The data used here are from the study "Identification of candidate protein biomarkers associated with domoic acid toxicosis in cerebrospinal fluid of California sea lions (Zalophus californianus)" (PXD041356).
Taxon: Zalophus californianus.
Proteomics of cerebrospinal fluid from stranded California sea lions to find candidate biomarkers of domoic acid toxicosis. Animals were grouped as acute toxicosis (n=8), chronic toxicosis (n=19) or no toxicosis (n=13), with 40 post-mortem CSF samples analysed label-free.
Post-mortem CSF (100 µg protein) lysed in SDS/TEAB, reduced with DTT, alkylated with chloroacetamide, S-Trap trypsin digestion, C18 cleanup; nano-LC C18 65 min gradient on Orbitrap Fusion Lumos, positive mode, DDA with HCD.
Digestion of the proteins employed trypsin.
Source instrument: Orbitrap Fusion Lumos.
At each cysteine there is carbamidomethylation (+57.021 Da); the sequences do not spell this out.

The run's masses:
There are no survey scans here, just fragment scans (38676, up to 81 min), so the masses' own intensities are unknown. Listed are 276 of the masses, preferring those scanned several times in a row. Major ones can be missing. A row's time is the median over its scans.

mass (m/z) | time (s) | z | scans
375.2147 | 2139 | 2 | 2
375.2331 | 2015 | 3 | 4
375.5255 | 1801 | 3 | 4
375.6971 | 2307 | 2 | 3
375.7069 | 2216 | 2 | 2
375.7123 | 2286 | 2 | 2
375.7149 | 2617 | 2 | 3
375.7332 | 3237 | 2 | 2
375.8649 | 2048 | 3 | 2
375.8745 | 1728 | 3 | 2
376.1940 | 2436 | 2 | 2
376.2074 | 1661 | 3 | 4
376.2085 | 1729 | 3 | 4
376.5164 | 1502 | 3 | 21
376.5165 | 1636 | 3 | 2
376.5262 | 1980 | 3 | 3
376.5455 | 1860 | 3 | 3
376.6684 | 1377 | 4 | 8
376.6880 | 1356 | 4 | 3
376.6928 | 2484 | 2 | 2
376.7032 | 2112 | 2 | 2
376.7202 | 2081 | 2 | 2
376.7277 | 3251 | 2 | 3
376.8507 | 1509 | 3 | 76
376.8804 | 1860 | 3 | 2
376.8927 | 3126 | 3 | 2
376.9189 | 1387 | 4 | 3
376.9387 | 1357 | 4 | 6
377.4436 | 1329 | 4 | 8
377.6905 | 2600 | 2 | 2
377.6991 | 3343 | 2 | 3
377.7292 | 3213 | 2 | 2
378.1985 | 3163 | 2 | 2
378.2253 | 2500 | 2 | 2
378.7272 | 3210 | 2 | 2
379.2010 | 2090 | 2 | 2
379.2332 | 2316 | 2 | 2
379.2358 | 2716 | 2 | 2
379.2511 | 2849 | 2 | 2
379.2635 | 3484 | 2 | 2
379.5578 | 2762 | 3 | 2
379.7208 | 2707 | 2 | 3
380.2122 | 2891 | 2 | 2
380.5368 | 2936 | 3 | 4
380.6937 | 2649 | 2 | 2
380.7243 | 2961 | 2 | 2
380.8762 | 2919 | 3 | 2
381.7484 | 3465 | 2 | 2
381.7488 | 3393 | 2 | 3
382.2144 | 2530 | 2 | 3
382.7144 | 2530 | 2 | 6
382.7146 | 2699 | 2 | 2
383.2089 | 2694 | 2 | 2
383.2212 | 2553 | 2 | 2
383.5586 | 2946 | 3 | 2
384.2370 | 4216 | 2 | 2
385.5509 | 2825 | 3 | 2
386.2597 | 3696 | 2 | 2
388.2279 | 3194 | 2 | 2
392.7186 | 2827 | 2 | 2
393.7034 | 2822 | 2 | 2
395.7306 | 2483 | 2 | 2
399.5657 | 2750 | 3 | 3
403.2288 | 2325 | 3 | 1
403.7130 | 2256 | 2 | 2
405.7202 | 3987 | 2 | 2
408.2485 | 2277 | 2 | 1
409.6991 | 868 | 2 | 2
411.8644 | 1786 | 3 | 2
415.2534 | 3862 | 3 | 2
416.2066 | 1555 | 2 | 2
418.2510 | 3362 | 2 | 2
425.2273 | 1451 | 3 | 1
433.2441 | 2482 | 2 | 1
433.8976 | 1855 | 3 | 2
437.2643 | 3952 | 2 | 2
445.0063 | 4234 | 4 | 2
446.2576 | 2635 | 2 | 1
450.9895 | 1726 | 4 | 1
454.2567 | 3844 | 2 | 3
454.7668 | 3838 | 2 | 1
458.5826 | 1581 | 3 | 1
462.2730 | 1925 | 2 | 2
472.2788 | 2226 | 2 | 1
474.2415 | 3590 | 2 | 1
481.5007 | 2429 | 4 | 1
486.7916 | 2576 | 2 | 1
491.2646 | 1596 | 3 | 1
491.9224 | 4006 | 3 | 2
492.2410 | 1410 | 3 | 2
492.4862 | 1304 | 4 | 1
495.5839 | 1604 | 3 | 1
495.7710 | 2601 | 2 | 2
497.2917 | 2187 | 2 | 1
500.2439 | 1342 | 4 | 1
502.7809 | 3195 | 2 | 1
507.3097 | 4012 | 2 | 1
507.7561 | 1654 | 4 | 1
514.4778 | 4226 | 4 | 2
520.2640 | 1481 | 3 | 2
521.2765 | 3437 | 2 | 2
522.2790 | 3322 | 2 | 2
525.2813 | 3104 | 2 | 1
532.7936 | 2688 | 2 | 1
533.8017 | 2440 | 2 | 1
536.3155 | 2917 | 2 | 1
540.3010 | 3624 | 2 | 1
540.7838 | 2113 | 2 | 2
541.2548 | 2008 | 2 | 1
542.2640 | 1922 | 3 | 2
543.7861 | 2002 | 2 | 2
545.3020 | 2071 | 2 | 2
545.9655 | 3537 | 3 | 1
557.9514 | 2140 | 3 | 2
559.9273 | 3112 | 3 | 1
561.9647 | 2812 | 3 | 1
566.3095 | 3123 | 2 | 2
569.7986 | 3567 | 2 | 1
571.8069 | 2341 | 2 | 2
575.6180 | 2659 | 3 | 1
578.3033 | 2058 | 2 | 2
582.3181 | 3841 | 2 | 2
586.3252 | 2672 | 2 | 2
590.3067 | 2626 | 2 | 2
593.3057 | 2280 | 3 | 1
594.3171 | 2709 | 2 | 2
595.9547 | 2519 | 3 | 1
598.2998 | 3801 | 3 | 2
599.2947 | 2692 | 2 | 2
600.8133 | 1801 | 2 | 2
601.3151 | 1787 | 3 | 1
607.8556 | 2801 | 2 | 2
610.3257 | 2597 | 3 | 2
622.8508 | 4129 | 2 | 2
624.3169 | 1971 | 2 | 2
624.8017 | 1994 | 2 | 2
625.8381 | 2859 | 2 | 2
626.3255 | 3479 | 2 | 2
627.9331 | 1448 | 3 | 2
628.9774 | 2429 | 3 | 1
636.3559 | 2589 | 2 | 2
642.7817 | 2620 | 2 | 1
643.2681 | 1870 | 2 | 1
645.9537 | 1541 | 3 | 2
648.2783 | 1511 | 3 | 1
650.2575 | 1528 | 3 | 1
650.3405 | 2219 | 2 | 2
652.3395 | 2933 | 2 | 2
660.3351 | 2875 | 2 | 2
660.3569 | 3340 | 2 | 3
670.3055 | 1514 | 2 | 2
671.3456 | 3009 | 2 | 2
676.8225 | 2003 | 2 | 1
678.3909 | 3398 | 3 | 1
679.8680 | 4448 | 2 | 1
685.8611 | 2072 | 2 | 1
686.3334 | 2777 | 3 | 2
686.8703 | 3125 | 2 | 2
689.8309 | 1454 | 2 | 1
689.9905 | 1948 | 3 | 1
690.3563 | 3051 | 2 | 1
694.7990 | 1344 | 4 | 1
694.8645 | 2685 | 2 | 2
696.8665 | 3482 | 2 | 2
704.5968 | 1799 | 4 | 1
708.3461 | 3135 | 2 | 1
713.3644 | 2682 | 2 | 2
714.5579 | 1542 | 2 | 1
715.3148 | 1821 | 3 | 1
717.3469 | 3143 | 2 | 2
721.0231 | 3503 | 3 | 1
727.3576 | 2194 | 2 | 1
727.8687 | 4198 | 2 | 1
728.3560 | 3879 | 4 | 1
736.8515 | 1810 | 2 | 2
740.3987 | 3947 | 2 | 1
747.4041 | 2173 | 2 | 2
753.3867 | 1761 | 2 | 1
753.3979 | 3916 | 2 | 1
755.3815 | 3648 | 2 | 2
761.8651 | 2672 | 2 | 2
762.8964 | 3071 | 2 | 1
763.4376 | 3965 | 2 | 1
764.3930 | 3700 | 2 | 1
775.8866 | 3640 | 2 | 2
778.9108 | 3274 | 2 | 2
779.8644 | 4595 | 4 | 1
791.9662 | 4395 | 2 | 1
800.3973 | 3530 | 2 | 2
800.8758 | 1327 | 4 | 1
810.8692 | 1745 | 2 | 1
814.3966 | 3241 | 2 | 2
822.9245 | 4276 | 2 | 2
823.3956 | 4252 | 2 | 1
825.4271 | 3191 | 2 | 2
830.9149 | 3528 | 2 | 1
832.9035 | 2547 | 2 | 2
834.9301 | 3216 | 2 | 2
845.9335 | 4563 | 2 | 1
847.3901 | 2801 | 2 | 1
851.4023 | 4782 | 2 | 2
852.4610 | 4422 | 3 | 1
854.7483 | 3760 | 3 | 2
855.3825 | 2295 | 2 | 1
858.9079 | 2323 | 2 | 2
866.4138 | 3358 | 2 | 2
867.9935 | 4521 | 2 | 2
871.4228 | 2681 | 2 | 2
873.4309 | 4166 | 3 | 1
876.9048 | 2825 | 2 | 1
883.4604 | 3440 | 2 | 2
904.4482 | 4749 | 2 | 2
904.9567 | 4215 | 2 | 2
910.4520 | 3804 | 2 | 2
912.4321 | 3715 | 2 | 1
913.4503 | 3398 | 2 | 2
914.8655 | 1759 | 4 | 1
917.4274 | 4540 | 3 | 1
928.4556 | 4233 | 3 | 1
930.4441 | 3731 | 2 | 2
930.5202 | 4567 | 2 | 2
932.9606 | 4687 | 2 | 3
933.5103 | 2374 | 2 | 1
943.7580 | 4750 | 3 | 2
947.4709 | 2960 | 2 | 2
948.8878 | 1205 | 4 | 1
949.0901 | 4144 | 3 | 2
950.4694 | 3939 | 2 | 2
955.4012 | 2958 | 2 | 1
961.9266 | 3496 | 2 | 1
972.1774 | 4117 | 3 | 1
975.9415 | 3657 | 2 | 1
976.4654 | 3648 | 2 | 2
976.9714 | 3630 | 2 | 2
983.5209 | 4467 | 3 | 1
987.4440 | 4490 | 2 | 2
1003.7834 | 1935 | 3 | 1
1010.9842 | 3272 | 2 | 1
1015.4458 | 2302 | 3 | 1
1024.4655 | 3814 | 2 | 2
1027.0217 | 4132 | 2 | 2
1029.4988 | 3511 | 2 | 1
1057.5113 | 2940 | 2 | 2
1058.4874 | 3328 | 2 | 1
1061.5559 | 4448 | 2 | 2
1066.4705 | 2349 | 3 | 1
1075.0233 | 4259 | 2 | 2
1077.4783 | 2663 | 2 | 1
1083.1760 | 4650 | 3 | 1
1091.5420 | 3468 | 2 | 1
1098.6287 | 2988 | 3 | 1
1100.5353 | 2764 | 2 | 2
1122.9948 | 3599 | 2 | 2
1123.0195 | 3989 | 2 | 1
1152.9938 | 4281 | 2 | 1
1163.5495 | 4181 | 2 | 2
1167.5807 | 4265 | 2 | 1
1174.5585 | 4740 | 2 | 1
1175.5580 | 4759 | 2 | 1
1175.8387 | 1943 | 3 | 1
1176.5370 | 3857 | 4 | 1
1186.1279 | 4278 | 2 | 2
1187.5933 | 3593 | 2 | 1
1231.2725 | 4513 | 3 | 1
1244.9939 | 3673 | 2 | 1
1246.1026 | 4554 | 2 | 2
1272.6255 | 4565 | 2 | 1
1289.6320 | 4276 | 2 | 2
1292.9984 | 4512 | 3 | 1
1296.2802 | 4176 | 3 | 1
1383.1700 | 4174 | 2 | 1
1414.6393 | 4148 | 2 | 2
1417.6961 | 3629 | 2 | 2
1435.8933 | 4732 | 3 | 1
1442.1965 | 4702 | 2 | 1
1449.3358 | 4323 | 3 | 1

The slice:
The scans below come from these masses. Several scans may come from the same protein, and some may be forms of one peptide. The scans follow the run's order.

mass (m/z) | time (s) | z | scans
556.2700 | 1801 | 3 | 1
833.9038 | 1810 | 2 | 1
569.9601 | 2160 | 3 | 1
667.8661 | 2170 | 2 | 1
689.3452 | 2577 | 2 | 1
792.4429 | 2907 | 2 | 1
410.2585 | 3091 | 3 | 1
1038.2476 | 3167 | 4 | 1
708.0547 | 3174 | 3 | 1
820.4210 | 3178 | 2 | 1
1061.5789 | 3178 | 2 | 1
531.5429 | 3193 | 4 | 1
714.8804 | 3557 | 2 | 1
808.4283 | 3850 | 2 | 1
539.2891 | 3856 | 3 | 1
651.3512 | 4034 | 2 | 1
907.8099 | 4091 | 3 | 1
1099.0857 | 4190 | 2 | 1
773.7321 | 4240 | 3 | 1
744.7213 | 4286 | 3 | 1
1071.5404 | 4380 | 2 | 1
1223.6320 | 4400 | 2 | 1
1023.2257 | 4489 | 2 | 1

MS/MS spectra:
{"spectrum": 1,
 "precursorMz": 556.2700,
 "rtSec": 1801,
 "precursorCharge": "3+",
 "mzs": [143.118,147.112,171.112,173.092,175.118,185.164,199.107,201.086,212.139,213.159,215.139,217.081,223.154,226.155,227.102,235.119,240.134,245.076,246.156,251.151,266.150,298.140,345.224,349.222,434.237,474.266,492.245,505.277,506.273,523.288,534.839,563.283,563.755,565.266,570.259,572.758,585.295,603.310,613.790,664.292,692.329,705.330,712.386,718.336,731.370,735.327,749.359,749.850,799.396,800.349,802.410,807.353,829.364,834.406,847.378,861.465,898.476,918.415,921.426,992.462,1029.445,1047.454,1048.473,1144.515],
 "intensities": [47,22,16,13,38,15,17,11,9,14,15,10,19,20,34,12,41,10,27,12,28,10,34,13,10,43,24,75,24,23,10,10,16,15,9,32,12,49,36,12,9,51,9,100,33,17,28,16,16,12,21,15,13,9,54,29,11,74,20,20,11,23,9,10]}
Peptide candidates:
1) EKPPAPEAEDEEVAR 0.99
Peaks accounted for: internal-VA-CO = 143.118; internal-VA = 171.112; internal-EA-CO = 173.092; y1 = 175.118; internal-PE-CO = 199.107; internal-EA = 201.086; internal-ED-CO = 217.081; internal-KP = 226.155; internal-PE = 227.102; b2-H2O = 240.134; internal-ED = 245.076; y2 = 246.156; internal-PPA = 266.150; internal-APE = 298.140; y3 = 345.224; b4-H2O = 434.237; y4 = 474.266; internal-PPAPE = 492.245; b5-H2O = 505.277; b5 = 523.288; internal-PPAPEA = 563.283; y10-H2O 2+ = 563.755; y10 2+ = 572.758; y5-H2O = 585.295; y5 = 603.310; y13 2+ = 705.330; y6 = 718.336; b7-H2O = 731.370; b8-H2O = 802.410; y7-H2O = 829.364; y7 = 847.378; y8 = 918.415; y9-H2O = 1029.445; y9 = 1047.454; y10 = 1144.515

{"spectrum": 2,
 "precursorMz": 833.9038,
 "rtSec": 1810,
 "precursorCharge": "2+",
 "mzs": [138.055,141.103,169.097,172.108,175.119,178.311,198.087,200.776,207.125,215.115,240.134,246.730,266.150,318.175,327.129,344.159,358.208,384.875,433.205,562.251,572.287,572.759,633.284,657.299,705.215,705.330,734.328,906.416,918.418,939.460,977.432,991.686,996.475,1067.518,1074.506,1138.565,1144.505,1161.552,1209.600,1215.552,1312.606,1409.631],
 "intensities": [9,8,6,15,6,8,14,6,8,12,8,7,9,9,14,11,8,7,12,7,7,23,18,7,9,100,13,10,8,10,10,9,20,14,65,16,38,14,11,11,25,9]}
Same neutral mass as scan 1, at another charge and at about the same time. The peaks in common include scan 1's y1, y8, y10, y10 2+ and y13 2+.
Peptide candidates:
1) EKPPAPEAEDEEVAR 0.90
Peaks accounted for: y1 = 175.119; b2-H2O = 240.134; internal-PPA = 266.150; y10 2+ = 572.759; y13 2+ = 705.330; y8 = 918.418; y10 = 1144.505; y11 = 1215.552; y12 = 1312.606

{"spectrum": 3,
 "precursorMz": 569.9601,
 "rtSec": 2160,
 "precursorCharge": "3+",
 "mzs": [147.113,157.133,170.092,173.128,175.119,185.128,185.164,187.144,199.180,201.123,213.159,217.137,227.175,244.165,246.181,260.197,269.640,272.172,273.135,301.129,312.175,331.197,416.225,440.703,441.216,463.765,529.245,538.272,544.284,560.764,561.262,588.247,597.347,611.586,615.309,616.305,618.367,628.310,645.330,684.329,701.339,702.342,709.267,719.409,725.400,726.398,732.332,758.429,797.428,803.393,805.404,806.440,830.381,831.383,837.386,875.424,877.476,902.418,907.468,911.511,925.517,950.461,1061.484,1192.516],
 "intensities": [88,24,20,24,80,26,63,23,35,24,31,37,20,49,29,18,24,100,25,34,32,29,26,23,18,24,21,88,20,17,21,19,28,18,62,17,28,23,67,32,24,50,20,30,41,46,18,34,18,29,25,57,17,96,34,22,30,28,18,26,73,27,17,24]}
Peptide candidates:
1) IRTEDSEASTCIVVK 0.99
Peaks accounted for: y1 = 147.113; y3 2+ = 173.128; y2 = 246.181; y10-H2O 2+ = 538.272; b5 = 615.309; y5 = 618.367; b6-H2O = 684.329; b6 = 702.342; y6 = 719.409; a7 = 803.393; y7 = 806.440; b7 = 831.383; y8 = 877.476; b8 = 902.418

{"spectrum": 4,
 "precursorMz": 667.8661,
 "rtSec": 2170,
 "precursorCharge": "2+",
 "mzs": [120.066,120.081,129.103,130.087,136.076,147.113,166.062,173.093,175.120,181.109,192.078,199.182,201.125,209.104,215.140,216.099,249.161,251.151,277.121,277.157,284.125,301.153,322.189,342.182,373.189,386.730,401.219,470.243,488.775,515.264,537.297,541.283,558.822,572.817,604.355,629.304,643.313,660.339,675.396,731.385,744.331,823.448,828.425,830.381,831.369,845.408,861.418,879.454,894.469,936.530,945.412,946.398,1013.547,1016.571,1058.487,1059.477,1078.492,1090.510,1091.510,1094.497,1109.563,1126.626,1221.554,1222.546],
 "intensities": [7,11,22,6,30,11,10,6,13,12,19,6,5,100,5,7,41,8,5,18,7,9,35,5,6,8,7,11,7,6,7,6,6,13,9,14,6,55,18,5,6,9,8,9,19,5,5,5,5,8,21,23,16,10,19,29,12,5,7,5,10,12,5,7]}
Peptide candidates:
1) AHIGKPAPPFQAT 0.99
Peaks accounted for: y1 = 120.066; imm F = 120.081; y2-H2O = 173.093; a2 = 181.109; b2 = 209.104; internal-HI = 251.151; y3-H2O = 301.153; b3 = 322.189; internal-PPF = 342.182; internal-PFQ = 373.189; b8 2+ = 386.730; internal-PPFQ = 470.243; internal-PPFQA = 541.283; b11 2+ = 572.817; b6 = 604.355; y6-NH3 = 643.313; y6 = 660.339; b7 = 675.396; y8 = 828.425; y10 = 1013.547; b10 = 1016.571; y11 = 1126.626

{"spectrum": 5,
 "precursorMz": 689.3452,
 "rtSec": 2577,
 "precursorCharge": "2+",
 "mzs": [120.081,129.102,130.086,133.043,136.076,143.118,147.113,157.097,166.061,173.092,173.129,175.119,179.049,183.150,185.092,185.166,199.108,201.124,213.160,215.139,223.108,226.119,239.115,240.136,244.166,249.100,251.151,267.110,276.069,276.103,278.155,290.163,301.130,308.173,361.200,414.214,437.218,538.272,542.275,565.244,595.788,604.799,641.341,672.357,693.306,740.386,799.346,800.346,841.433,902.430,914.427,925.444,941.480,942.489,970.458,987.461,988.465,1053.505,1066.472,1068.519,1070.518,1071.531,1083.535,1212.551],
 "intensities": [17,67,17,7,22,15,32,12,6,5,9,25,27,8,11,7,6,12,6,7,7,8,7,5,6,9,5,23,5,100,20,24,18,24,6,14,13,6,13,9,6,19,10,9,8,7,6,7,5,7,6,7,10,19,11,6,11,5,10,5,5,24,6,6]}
Peptide candidates:
1) IHTGEKLYECK 0.20
2) LHTGEKLYECK 0.20
I/L variants: identical fragment masses.
Peaks accounted for (top candidate): y1-H2O = 129.102; y1-NH3 = 130.086; imm C(cam) = 133.043; imm Y = 136.076; y1 = 147.113; b2 = 251.151; b5 = 538.272; b8 = 942.489; b9 = 1071.531

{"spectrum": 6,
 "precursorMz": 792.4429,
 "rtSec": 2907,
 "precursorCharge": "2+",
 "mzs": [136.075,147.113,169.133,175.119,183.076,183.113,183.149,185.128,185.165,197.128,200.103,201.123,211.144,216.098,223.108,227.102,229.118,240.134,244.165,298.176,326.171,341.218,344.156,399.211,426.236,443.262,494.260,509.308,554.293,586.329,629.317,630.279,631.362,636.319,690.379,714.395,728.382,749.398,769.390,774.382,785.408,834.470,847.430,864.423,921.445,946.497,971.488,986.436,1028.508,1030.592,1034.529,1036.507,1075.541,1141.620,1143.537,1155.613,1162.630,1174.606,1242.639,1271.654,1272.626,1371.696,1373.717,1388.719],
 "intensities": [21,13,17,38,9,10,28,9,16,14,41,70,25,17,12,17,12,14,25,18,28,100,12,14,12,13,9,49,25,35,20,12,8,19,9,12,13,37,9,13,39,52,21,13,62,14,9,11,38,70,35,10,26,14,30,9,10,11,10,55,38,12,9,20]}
Peptide candidates:
1) PLSQQPVPEVPAPPK 0.99
Peaks accounted for: y1 = 147.113; a2 = 183.149; b2 = 211.144; y2 = 244.165; b3 = 298.176; internal-VPE = 326.171; y3 = 341.218; internal-SQQ = 344.156; b4 = 426.236; internal-PEVPA = 494.260; y5 = 509.308; b5 = 554.293; y8 = 834.470; y10 = 1030.592; y11-NH3 = 1141.620; b11-NH3 = 1155.613

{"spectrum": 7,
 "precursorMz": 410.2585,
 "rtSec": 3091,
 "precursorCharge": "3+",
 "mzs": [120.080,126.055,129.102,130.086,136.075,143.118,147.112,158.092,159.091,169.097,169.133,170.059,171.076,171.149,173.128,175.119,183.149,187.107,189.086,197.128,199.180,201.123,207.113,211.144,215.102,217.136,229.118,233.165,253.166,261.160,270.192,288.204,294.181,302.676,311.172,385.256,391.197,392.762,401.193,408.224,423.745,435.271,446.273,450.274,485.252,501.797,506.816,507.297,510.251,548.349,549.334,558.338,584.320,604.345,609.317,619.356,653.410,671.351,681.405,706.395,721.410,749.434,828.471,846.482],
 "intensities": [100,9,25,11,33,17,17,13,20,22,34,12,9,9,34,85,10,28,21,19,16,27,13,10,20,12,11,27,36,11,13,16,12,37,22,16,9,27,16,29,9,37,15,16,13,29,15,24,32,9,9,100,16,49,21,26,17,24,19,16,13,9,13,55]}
Peptide candidates:
1) ILRPGGSLFLR 0.99
Peaks accounted for: imm F = 120.080; y1-NH3 = 158.092; y1 = 175.119; a2 = 199.180; y2-H2O = 270.192; y2 = 288.204; y8 2+ = 423.745; y3 = 435.271; y9 2+ = 501.797; y4 = 548.349; y10-H2O 2+ = 549.334; y10 2+ = 558.338; a7 = 653.410; b7 = 681.405; y7 = 749.434; y8-H2O = 828.471; y8 = 846.482

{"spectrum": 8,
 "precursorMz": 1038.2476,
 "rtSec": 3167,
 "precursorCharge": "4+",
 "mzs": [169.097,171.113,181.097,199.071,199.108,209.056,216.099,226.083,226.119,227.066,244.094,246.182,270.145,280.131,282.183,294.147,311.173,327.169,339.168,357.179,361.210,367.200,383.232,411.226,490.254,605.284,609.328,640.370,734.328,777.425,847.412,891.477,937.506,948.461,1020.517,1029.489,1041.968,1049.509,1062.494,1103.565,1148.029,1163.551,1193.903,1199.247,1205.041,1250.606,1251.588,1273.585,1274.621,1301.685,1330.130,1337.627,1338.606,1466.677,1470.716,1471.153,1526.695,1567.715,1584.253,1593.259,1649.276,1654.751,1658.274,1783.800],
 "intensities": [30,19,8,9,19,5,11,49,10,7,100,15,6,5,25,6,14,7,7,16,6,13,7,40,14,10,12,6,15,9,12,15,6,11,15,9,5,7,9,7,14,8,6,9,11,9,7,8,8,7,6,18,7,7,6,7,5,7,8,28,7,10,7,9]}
Peptide candidates:
1) ENIPTPALEPQTTVIHNPDGNKESTESSNTTIEDEDVK 0.99
Peaks accounted for: internal-PA = 169.097; internal-PT-CO = 171.113; internal-PT-H2O = 181.097; internal-PT = 199.108; a2 = 216.099; b2-H2O = 226.083; internal-PQ = 226.119; b2-NH3 = 227.066; b2 = 244.094; y2 = 246.182; internal-TPA = 270.145; internal-PAL = 282.183; internal-PQT = 327.169; b3-H2O = 339.168; b3 = 357.179; y3 = 361.210; internal-PTPA = 367.200; internal-TPAL = 383.232; internal-PALE = 411.226; y4 = 490.254; y5 = 605.284; internal-PTPALE = 609.328; internal-PQTTVI = 640.370; y6 = 734.328; y7 = 847.412; y8 = 948.461; y19 2+ = 1041.968; y9 = 1049.509; y29 3+ = 1062.494; y21 2+ = 1148.029; y10 = 1163.551; y33 3+ = 1199.247; y22 2+ = 1205.041; y11 = 1250.606; y23 2+ = 1273.585; b12-NH3 = 1274.621; y24 2+ = 1330.130; y12 = 1337.627; y13 = 1466.677; y14 = 1567.715; y29-H2O 2+ = 1584.253; y29 2+ = 1593.259; y30-NH3 2+ = 1649.276; y15 = 1654.751; y16 = 1783.800

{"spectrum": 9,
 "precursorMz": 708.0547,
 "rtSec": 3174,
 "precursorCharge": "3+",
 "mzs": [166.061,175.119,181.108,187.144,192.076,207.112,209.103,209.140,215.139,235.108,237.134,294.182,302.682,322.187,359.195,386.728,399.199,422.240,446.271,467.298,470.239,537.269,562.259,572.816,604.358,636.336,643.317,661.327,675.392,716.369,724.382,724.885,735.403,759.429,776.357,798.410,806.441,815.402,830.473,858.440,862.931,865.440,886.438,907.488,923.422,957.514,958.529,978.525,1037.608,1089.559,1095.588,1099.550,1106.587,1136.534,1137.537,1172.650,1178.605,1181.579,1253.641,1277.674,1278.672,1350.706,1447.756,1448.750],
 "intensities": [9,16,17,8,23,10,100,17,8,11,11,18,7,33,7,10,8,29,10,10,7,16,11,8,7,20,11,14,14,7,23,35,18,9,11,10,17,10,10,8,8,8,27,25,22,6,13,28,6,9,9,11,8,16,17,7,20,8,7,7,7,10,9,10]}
Against scan 4, this peptide measures about 787.42 Da heavier. Shared peaks include that scan's b2, b3, b6, b7, b8 2+ and b11 2+. Moved by the same mass: scan 4's y1 to 907.488 (y9 here), y6 to 1447.756 (y14 here).
Peptide candidates:
1) AHIGKPAPPFQATAVVDGAFK 0.99
Peaks accounted for: a2 = 181.108; b2 = 209.103; y2 = 294.182; b6 2+ = 302.682; b3 = 322.187; b8 2+ = 386.728; y4 = 422.240; internal-PPFQ = 470.239; y5 = 537.269; b11 2+ = 572.816; b6 = 604.358; y6 = 636.336; b7 = 675.392; y14 2+ = 724.382; y14 2+ M+1 = 724.885; y7 = 735.403; y8 = 806.441; y9 = 907.488; y10 = 978.525; y11-NH3 = 1089.559; y11 = 1106.587; y12 = 1253.641; y13 = 1350.706; y14 = 1447.756; y14 M+1 = 1448.750
Probably mixed in: RGTGGVDTAAVGGVFDVSNADR/3 at m/z 707.68, with y1 = 175.119; y5 = 562.259; b7 = 643.317; y6 = 661.327; y7 = 776.357; b9 = 815.402; b10 = 886.438; y8 = 923.422; b13 = 1099.550; y11 = 1136.534

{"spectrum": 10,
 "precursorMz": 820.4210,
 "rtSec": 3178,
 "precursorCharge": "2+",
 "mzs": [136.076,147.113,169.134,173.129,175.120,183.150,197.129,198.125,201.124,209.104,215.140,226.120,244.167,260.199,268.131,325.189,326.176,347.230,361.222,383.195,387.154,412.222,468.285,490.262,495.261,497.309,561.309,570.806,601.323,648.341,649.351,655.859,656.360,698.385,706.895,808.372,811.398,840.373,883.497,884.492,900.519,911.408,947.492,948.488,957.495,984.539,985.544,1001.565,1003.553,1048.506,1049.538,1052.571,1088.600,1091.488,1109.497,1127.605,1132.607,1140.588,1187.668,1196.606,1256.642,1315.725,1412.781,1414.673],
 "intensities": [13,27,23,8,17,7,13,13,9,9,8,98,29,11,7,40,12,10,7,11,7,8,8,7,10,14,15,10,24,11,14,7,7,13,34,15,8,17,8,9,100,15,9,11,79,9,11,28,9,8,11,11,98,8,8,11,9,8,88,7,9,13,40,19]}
Peptide candidates:
1) [Acetyl]-ATDGLHENQTLASLK 0.90
Peaks accounted for: y1 = 147.113; y2 = 260.199; y3 = 347.230; b4 = 387.154; y10 2+ = 570.806; y12 2+ = 655.859; y12 2+ M+1 = 656.360; y9-H2O = 985.544; y9 = 1003.553; b10-H2O = 1091.488; b10 = 1109.497; y10 = 1140.588
Probably mixed in: KVPQVSTPTLVEVSR/2 at m/z 820.48, with y1 = 175.120; y3 = 361.222; y4 = 490.262; y8 = 900.519; y9 = 1001.565; y10 = 1088.600; y11 = 1187.668; y12 = 1315.725; y13 = 1412.781

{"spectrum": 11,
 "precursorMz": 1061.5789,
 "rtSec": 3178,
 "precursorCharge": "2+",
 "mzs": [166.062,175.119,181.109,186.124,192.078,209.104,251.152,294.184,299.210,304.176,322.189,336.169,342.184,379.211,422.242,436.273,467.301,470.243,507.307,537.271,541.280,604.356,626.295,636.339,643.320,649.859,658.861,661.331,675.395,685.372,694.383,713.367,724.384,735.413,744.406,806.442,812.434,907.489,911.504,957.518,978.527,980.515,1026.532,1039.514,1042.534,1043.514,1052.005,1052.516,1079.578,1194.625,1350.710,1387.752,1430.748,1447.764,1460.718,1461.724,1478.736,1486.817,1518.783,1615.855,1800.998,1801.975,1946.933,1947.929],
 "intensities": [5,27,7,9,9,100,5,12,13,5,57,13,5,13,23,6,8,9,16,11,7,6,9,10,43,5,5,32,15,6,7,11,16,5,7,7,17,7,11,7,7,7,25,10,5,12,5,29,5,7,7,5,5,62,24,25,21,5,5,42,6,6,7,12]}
Same neutral mass as scan 9, in a different charge state and at about the same time. The peaks in common include that scan's y6, y7, y8, y9, y10, y13, y14 and y14 2+.
Peptide candidates:
1) AHIGKPAPPFQATAVVDGAFK 0.99
Peaks accounted for: a2 = 181.109; internal-GK = 186.124; b2 = 209.104; internal-HI = 251.152; y2 = 294.184; internal-IGK = 299.210; b3-H2O = 304.176; b3 = 322.189; internal-PPF = 342.184; b4 = 379.211; y4 = 422.242; internal-PPFQ = 470.243; b5 = 507.307; y5 = 537.271; internal-PPFQA = 541.280; b6 = 604.356; y6 = 636.339; b13-H2O 2+ = 649.859; b13 2+ = 658.861; b7 = 675.395; b14-H2O 2+ = 685.372; b14 2+ = 694.383; y14 2+ = 724.384; y7 = 735.413; y8 = 806.442; y9 = 907.489; y19 2+ = 957.518; y10 = 978.527; y13 = 1350.710; b14 = 1387.752; y14-NH3 = 1430.748; y14 = 1447.764; b15 = 1486.817; y15 = 1518.783; y16 = 1615.855; y18 = 1800.998
Probably mixed in: RGTGGVDTAAVGGVFDVSNADR/2 at m/z 1061.02, with y1 = 175.119; b7 = 643.320; y6 = 661.331; b12 = 1042.534; b16 = 1460.718; y15 = 1478.736; b21 = 1946.933

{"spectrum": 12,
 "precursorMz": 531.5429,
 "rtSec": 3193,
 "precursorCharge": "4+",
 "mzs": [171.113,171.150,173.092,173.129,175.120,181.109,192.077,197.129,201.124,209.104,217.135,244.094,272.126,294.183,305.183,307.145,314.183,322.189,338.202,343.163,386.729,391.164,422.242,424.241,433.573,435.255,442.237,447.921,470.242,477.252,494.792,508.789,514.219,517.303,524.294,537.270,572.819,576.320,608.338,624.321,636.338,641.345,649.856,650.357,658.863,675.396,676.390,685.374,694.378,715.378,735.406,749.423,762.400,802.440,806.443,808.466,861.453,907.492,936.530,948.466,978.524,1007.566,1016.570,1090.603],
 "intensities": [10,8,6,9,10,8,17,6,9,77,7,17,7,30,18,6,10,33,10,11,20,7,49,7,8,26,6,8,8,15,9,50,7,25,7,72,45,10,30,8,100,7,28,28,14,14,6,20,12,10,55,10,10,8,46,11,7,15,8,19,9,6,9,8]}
Peptide candidates:
1) AHIGKPAPPFQATAVVDGAFK isolated at M+1 0.99
Peaks accounted for: internal-IG = 171.113; internal-AT = 173.092; a2 = 181.109; b2 = 209.104; internal-DGA = 244.094; internal-VDG = 272.126; y2 = 294.183; b3 = 322.189; b7 2+ = 338.202; internal-VDGA = 343.163; b8 2+ = 386.729; internal-DGAF = 391.164; y4 = 422.242; b9 2+ = 435.255; internal-PPFQ = 470.242; b10 2+ = 508.789; y5 = 537.270; b11 2+ = 572.819; b12 2+ = 608.338; y6 = 636.338; b13-H2O 2+ = 649.856; b13-H2O 2+ M+1 = 650.357; b13 2+ = 658.863; b7 = 675.396; b14-H2O 2+ = 685.374; b14 2+ = 694.378; y14-H2O 2+ = 715.378; y7 = 735.406; y8 = 806.443; y9 = 907.492; y10 = 978.524; b10 = 1016.570

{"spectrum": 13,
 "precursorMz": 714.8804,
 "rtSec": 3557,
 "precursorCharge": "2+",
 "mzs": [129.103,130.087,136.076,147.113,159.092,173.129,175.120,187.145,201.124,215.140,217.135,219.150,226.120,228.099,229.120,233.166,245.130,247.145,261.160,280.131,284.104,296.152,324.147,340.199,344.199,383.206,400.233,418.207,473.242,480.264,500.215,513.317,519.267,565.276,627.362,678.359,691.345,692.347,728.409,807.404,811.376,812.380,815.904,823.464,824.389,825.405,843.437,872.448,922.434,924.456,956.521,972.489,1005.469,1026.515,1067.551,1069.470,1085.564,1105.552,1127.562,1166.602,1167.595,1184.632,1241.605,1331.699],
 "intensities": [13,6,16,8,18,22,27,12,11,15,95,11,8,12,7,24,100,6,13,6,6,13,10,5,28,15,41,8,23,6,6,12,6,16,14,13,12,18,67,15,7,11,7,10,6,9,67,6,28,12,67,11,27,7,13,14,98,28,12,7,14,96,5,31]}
Peptide candidates:
1) PFVELDTNLPAGR 0.99
Peaks accounted for: y1 = 175.120; internal-VE-CO = 201.124; a2 = 217.135; internal-FV-CO = 219.150; internal-PAG = 226.120; internal-VE = 229.120; b2 = 245.130; internal-FV = 247.145; b3 = 344.199; y4-NH3 = 383.206; y4 = 400.233; b4 = 473.242; y5 = 513.317; y6 = 627.362; y7 = 728.409; y8 = 843.437; y9 = 956.521; y10-H2O = 1067.551; y10 = 1085.564; y11 = 1184.632; y12 = 1331.699

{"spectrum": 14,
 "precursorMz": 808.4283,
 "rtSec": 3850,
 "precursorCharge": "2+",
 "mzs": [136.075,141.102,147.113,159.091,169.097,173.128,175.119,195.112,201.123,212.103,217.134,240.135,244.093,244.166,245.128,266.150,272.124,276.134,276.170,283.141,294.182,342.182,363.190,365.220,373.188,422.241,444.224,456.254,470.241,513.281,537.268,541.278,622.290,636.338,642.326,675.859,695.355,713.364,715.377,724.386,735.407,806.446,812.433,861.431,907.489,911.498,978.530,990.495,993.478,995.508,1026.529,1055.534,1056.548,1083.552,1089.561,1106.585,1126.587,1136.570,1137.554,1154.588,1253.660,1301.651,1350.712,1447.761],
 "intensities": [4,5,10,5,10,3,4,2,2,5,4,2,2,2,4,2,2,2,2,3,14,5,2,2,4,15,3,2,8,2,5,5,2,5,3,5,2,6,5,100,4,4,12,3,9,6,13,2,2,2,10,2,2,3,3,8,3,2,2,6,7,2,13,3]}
Relative to scan 9, the neutral mass is about 506.30 Da lighter. Shared peaks include that scan's y8, y9, y10, y11, y12, y13, y14 and y14 2+. Shifted by that mass: scan 9's b7 to 169.097 (b2 here).
Peptide candidates:
1) PAPPFQATAVVDGAFK 0.99
Peaks accounted for: a2 = 141.102; y1 = 147.113; b2 = 169.097; internal-PP = 195.112; internal-PF-CO = 217.134; internal-DGA = 244.093; internal-PF = 245.128; b3 = 266.150; internal-VDG = 272.124; internal-FQ = 276.134; y2-H2O = 276.170; y2 = 294.182; internal-PPF = 342.182; y3 = 365.220; internal-PFQ = 373.188; y4 = 422.241; internal-PFQA = 444.224; internal-PPFQ = 470.241; y5 = 537.268; internal-PPFQA = 541.278; y6 = 636.338; internal-PPFQAT = 642.326; y13 2+ = 675.859; y14-H2O 2+ = 715.377; y14 2+ = 724.386; y7 = 735.407; y8 = 806.446; y9 = 907.489; y10 = 978.530; y11-NH3 = 1089.561; y11 = 1106.585; y12 = 1253.660; y13 = 1350.712; y14 = 1447.761

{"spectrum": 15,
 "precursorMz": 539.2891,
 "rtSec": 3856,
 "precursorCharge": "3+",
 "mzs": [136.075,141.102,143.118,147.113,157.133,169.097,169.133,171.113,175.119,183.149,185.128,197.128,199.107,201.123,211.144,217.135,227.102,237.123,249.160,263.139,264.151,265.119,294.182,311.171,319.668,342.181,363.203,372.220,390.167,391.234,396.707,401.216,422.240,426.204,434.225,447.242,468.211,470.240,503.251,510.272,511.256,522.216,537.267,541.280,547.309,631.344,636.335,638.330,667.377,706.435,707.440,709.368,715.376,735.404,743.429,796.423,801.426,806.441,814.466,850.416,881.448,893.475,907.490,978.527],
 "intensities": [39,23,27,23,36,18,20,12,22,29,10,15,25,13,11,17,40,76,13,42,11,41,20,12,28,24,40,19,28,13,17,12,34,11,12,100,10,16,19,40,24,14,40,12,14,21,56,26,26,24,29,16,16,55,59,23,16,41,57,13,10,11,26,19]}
The same neutral mass as scan 14, at another charge and at about the same time. The peaks in common include that scan's y2, y4, y5, y6, y7, y8, y9 and y10.
Peptide candidates:
1) PAPPFQATAVVDGAFK 0.99
Peaks accounted for: a2 = 141.102; y1 = 147.113; b2 = 169.097; y2 = 294.182; internal-PPF = 342.181; b4 = 363.203; y4 = 422.240; internal-PPFQ = 470.240; b5 = 510.272; y5 = 537.267; internal-PPFQA = 541.280; y6 = 636.335; b6 = 638.330; b7 = 709.368; y14-H2O 2+ = 715.376; y7 = 735.404; y8 = 806.441; b9 = 881.448; y9 = 907.490; y10 = 978.527

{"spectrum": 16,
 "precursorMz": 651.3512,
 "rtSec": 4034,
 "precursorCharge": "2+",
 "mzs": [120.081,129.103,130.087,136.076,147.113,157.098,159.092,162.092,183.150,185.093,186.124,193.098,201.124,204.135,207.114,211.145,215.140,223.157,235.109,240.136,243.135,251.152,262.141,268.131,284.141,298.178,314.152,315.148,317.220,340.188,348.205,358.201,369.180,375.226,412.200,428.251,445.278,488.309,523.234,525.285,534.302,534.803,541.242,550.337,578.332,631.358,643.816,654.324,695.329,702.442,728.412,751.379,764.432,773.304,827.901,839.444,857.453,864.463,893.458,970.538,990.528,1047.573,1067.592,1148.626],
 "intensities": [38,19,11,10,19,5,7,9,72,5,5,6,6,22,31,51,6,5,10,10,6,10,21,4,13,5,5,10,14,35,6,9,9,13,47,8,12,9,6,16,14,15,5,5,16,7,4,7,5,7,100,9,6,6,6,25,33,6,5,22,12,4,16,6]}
Peptide candidates:
1) FSPLEPWQIGK 0.99
Peaks accounted for: imm F = 120.081; y1-H2O = 129.103; y1-NH3 = 130.087; y1 = 147.113; internal-SP-CO = 157.098; imm W = 159.092; internal-PL-CO = 183.150; internal-SP = 185.093; y2-H2O = 186.124; y2 = 204.135; a2 = 207.114; internal-PL = 211.145; internal-LE-CO = 215.140; b2 = 235.109; internal-LE = 243.135; internal-PW = 284.141; internal-SPL = 298.178; b3-H2O = 314.152; internal-WQ = 315.148; y3 = 317.220; internal-PLE = 340.188; internal-PWQ = 412.200; y4-NH3 = 428.251; y4 = 445.278; internal-PWQI = 525.285; y9 2+ = 534.302; y9 2+ M+1 = 534.803; internal-EPWQ = 541.242; y5 = 631.358; y6 = 728.412; internal-PLEPWQ = 751.379; y7-H2O = 839.444; y7 = 857.453; y8 = 970.538; y9 = 1067.592

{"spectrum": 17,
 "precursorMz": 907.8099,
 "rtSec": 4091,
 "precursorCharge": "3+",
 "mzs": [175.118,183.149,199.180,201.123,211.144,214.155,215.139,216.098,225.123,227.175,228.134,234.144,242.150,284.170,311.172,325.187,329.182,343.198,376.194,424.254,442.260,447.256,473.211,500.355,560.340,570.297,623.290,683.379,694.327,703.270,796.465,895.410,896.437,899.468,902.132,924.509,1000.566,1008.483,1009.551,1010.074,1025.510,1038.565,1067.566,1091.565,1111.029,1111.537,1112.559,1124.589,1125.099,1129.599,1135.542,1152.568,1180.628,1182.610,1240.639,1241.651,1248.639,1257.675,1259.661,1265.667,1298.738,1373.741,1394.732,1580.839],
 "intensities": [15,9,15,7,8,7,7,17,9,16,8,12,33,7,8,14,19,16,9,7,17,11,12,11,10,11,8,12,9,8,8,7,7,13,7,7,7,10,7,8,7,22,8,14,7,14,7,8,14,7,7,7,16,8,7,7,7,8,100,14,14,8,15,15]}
Peptide candidates:
1) LQTLTGNEGQVSVENINQLLQSAHK 0.90
Peaks accounted for: a2 = 214.155; b2-NH3 = 225.123; b2 = 242.150; y2 = 284.170; internal-LQS-H2O = 311.172; b3-H2O = 325.187; internal-LQS = 329.182; b3 = 343.198; y5 = 570.297; y6 = 683.379; y7 = 796.465; b9-H2O = 896.437; p-NH3 3+ = 902.132; y8 = 924.509; y9 = 1038.565; y23 2+ = 1240.639; y12 = 1394.732; y14 = 1580.839
Probably mixed in: AGHQSAAASNLSGLSLQEAQQILNVSK/3 at m/z 908.15, with y2 = 234.144; y4 = 447.256; y5 = 560.340; b7 = 623.290; b8 = 694.327; b11 = 1008.483; y11 = 1257.675

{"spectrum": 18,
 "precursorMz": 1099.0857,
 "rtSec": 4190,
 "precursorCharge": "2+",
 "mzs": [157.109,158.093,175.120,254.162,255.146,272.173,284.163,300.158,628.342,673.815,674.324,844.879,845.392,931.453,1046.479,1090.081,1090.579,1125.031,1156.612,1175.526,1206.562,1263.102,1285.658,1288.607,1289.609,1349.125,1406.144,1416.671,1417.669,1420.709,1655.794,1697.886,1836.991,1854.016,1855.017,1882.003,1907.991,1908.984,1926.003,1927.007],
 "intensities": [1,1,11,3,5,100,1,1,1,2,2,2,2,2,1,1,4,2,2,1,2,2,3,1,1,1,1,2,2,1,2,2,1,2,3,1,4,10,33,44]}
Peptide candidates:
1) RPFTQNLGLEELGIELDPR 0.90
Peaks accounted for: y1-H2O = 157.109; y1-NH3 = 158.093; y1 = 175.120; b2 = 254.162; y2-NH3 = 255.146; y2 = 272.173; internal-GLE = 300.158; p-H2O 2+ = 1090.081; p-NH3 2+ = 1090.579; b10 = 1156.612; b11 = 1285.658; b15 = 1697.886; b17-H2O = 1907.991; b17-NH3 = 1908.984; b17 = 1926.003; b17 M+1 = 1927.007

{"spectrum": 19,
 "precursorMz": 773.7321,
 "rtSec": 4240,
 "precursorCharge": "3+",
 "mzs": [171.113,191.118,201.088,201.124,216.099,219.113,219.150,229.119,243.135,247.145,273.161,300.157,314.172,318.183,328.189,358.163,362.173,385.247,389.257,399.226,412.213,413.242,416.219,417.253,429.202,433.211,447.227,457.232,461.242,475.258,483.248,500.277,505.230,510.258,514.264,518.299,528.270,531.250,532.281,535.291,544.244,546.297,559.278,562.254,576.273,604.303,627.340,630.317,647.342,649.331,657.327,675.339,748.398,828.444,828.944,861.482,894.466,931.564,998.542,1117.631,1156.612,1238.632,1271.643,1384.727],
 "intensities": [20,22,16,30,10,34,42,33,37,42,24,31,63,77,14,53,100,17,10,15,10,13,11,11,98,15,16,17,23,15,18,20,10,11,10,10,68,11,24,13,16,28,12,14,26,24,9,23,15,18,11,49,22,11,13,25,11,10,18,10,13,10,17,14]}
Peptide candidates:
1) FAVSQMSALLDSAHLVASSTQR 0.99
Peaks accounted for: a2 = 191.118; b2 = 219.113; b3 = 318.183; y10 2+ = 535.291; y6 = 649.331; y7 = 748.398; y16 2+ = 828.444; y16 2+ M+1 = 828.944; y8 = 861.482; y9 = 998.542; y11 = 1156.612; y12 = 1271.643; y13 = 1384.727

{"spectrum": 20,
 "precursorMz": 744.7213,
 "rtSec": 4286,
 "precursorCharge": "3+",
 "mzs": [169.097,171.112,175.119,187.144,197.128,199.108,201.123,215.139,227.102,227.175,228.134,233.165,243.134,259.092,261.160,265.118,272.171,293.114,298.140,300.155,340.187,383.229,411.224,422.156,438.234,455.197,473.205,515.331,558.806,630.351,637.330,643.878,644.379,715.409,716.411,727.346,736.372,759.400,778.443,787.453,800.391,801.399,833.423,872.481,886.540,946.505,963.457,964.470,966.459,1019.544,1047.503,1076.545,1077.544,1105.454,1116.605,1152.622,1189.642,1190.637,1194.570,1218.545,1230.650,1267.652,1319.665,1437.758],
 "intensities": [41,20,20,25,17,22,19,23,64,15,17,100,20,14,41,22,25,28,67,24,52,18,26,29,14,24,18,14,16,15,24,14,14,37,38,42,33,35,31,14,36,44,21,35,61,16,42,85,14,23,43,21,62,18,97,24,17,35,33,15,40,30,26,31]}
Peptide candidates:
1) FLYEELGLDSTSVFENLKK 0.90
Peaks accounted for: a2 = 233.165; b2 = 261.160; y6 = 778.443; y10 = 1152.622; y11 = 1267.652; y13 = 1437.758

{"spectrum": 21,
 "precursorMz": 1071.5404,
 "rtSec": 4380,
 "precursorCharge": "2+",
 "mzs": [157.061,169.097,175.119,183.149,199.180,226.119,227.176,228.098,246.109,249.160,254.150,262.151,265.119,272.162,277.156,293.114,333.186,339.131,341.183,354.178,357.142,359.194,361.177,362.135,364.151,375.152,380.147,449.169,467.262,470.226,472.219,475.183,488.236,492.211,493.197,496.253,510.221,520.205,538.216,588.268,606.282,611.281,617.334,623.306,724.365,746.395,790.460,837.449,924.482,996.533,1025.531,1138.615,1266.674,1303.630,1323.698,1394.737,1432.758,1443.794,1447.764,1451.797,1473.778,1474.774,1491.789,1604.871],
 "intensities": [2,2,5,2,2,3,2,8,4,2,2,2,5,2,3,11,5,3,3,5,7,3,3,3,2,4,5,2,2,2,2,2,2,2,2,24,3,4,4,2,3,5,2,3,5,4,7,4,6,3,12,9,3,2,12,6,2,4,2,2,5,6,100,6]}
Peptide candidates:
1) YESSALPAGQLTSLLDYASR 0.99
Peaks accounted for: internal-PA = 169.097; y1 = 175.119; internal-LL-CO = 199.180; internal-PAG = 226.119; internal-LL = 227.176; internal-SSA-H2O = 228.098; internal-SSA = 246.109; internal-SAL-H2O = 254.150; y2 = 262.151; a2 = 265.119; internal-SAL = 272.162; b2 = 293.114; y3 = 333.186; internal-PAGQ = 354.178; internal-SSAL = 359.194; b3-H2O = 362.135; internal-ESSA = 375.152; b3 = 380.147; b4-H2O = 449.169; internal-PAGQL = 467.262; y4 = 496.253; a5 = 510.221; b5-H2O = 520.205; b5 = 538.216; y5 = 611.281; y6 = 724.365; y14 2+ = 746.395; y7 = 837.449; y8 = 924.482; y9 = 1025.531; y10 = 1138.615; y11 = 1266.674; y12 = 1323.698; y13 = 1394.737; y14-H2O = 1473.778; y14-H2O M+1 = 1474.774; y14 = 1491.789; y15 = 1604.871

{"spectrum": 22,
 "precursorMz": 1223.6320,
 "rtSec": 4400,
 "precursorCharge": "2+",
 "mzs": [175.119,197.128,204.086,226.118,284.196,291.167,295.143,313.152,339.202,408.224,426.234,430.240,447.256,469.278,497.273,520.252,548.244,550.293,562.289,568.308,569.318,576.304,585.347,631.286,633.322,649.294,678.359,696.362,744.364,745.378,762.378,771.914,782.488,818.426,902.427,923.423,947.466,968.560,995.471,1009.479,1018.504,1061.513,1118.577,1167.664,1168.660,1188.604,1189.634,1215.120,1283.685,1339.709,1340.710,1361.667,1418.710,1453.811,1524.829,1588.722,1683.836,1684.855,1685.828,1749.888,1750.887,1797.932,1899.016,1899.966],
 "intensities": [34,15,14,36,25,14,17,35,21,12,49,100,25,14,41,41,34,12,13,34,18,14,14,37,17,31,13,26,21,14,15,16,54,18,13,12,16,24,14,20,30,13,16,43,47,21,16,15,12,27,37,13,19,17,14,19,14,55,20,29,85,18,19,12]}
Peptide candidates:
1) SPQLAAQPSTYLAVAEELEGVSGK isolated at M+1 0.99
Peaks accounted for: internal-LAV = 284.196; y3 = 291.167; b3-H2O = 295.143; b3 = 313.152; internal-PQL = 339.202; b4-H2O = 408.224; b4 = 426.234; y5 = 447.256; a5 = 469.278; b5 = 497.273; b6-H2O = 550.293; internal-PSTYL = 562.289; b6 = 568.308; y6 = 576.304; internal-PSTYLA = 633.322; b7-H2O = 678.359; b7 = 696.362; y8 = 818.426; y9 = 947.466; y10 = 1018.504; y12 = 1188.604; y13-H2O = 1283.685; y17 = 1749.888; y17 M+1 = 1750.887

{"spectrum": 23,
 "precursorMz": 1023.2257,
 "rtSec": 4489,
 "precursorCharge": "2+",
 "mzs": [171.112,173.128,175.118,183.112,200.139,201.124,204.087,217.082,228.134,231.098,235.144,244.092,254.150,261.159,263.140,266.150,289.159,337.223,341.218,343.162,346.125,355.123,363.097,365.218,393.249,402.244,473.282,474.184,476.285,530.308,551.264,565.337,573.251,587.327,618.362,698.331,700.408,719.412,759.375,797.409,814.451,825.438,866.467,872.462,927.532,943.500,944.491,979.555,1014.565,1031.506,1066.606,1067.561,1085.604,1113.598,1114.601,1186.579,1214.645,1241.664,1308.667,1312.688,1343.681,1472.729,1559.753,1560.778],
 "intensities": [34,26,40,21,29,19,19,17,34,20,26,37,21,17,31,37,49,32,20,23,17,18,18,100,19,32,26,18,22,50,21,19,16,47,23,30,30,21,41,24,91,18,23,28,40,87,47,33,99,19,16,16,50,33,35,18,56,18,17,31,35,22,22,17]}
Peptide candidates: no confident match

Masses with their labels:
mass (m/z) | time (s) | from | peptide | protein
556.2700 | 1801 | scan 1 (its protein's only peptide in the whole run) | EKPPAPEAEDEEVAR | RDH13 (rests on one peptide)
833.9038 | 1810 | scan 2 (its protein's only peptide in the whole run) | EKPPAPEAEDEEVAR | RDH13 (rests on one peptide)
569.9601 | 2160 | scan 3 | IRTEDSEASTCIVVK | PREPL
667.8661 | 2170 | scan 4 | AHIGKPAPPFQAT | PRDX2
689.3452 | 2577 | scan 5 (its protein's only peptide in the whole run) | IHTGEKLYECK (only a guess) | LOW QUALITY PROTEIN: zinc finger protein 850 (A0A6J2F2X3), if the peptide is right (rests on one peptide)
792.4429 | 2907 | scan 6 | PLSQQPVPEVPAPPK | VARS1
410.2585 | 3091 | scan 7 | ILRPGGSLFLR | CIAPIN1
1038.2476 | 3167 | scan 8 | ENIPTPALEPQTTVIHNPDGNKESTESSNTTIEDEDVK | CAMK2D
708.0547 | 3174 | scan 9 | AHIGKPAPPFQATAVVDGAFK | PRDX2
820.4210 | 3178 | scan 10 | [Acetyl]-ATDGLHENQTLASLK | GNB5
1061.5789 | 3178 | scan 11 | AHIGKPAPPFQATAVVDGAFK | PRDX2
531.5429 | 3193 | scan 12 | AHIGKPAPPFQATAVVDGAFK isolated at M+1 | PRDX2
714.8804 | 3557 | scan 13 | PFVELDTNLPAGR | D-dopachrome decarboxylase (A0A6J2BM54)
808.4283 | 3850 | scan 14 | PAPPFQATAVVDGAFK | PRDX2
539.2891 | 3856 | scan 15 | PAPPFQATAVVDGAFK | PRDX2
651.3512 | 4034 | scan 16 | FSPLEPWQIGK | D-dopachrome decarboxylase (A0A6J2BM54)
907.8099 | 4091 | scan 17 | LQTLTGNEGQVSVENINQLLQSAHK | CIAPIN1
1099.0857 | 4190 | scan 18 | RPFTQNLGLEELGIELDPR | DLD
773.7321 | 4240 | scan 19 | FAVSQMSALLDSAHLVASSTQR | AP3D1
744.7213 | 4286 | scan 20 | FLYEELGLDSTSVFENLKK | PREPL
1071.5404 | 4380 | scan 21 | YESSALPAGQLTSLLDYASR | TRAP1
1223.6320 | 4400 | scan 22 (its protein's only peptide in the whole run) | SPQLAAQPSTYLAVAEELEGVSGK isolated at M+1 | RDH13 (rests on one peptide)
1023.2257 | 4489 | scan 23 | unknown | -

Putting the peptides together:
- Scans 1, 2 and 22: 2 peptides of NADP-retinol dehydrogenase (RDH13, A0A6J2F571). These scans cover residues 263-286 and 293-307 of its 334 residues.
- Scans 3 and 20: 2 peptides of Prolyl endopeptidase (PREPL, A0A6J2FJ25). These scans cover residues 174-188 and 705-723 of its 727 residues.
- Scans 4, 9, 11, 12, 14 and 15: 3 peptides of Peroxiredoxin-2 (PRDX2, A0A6J2CGL1). These scans cover residues 6-26 of its 198 residues.
- Scans 7 and 17: 2 peptides of Anamorsin (CIAPIN1, A0A6J2F5E9). These scans cover residues 32-56 and 86-96 of its 312 residues.
- Scans 13 and 16: 2 peptides of D-dopachrome decarboxylase (LOC113912686, A0A6J2BM54). These scans cover residues 2-14 and 100-110 of its 118 residues.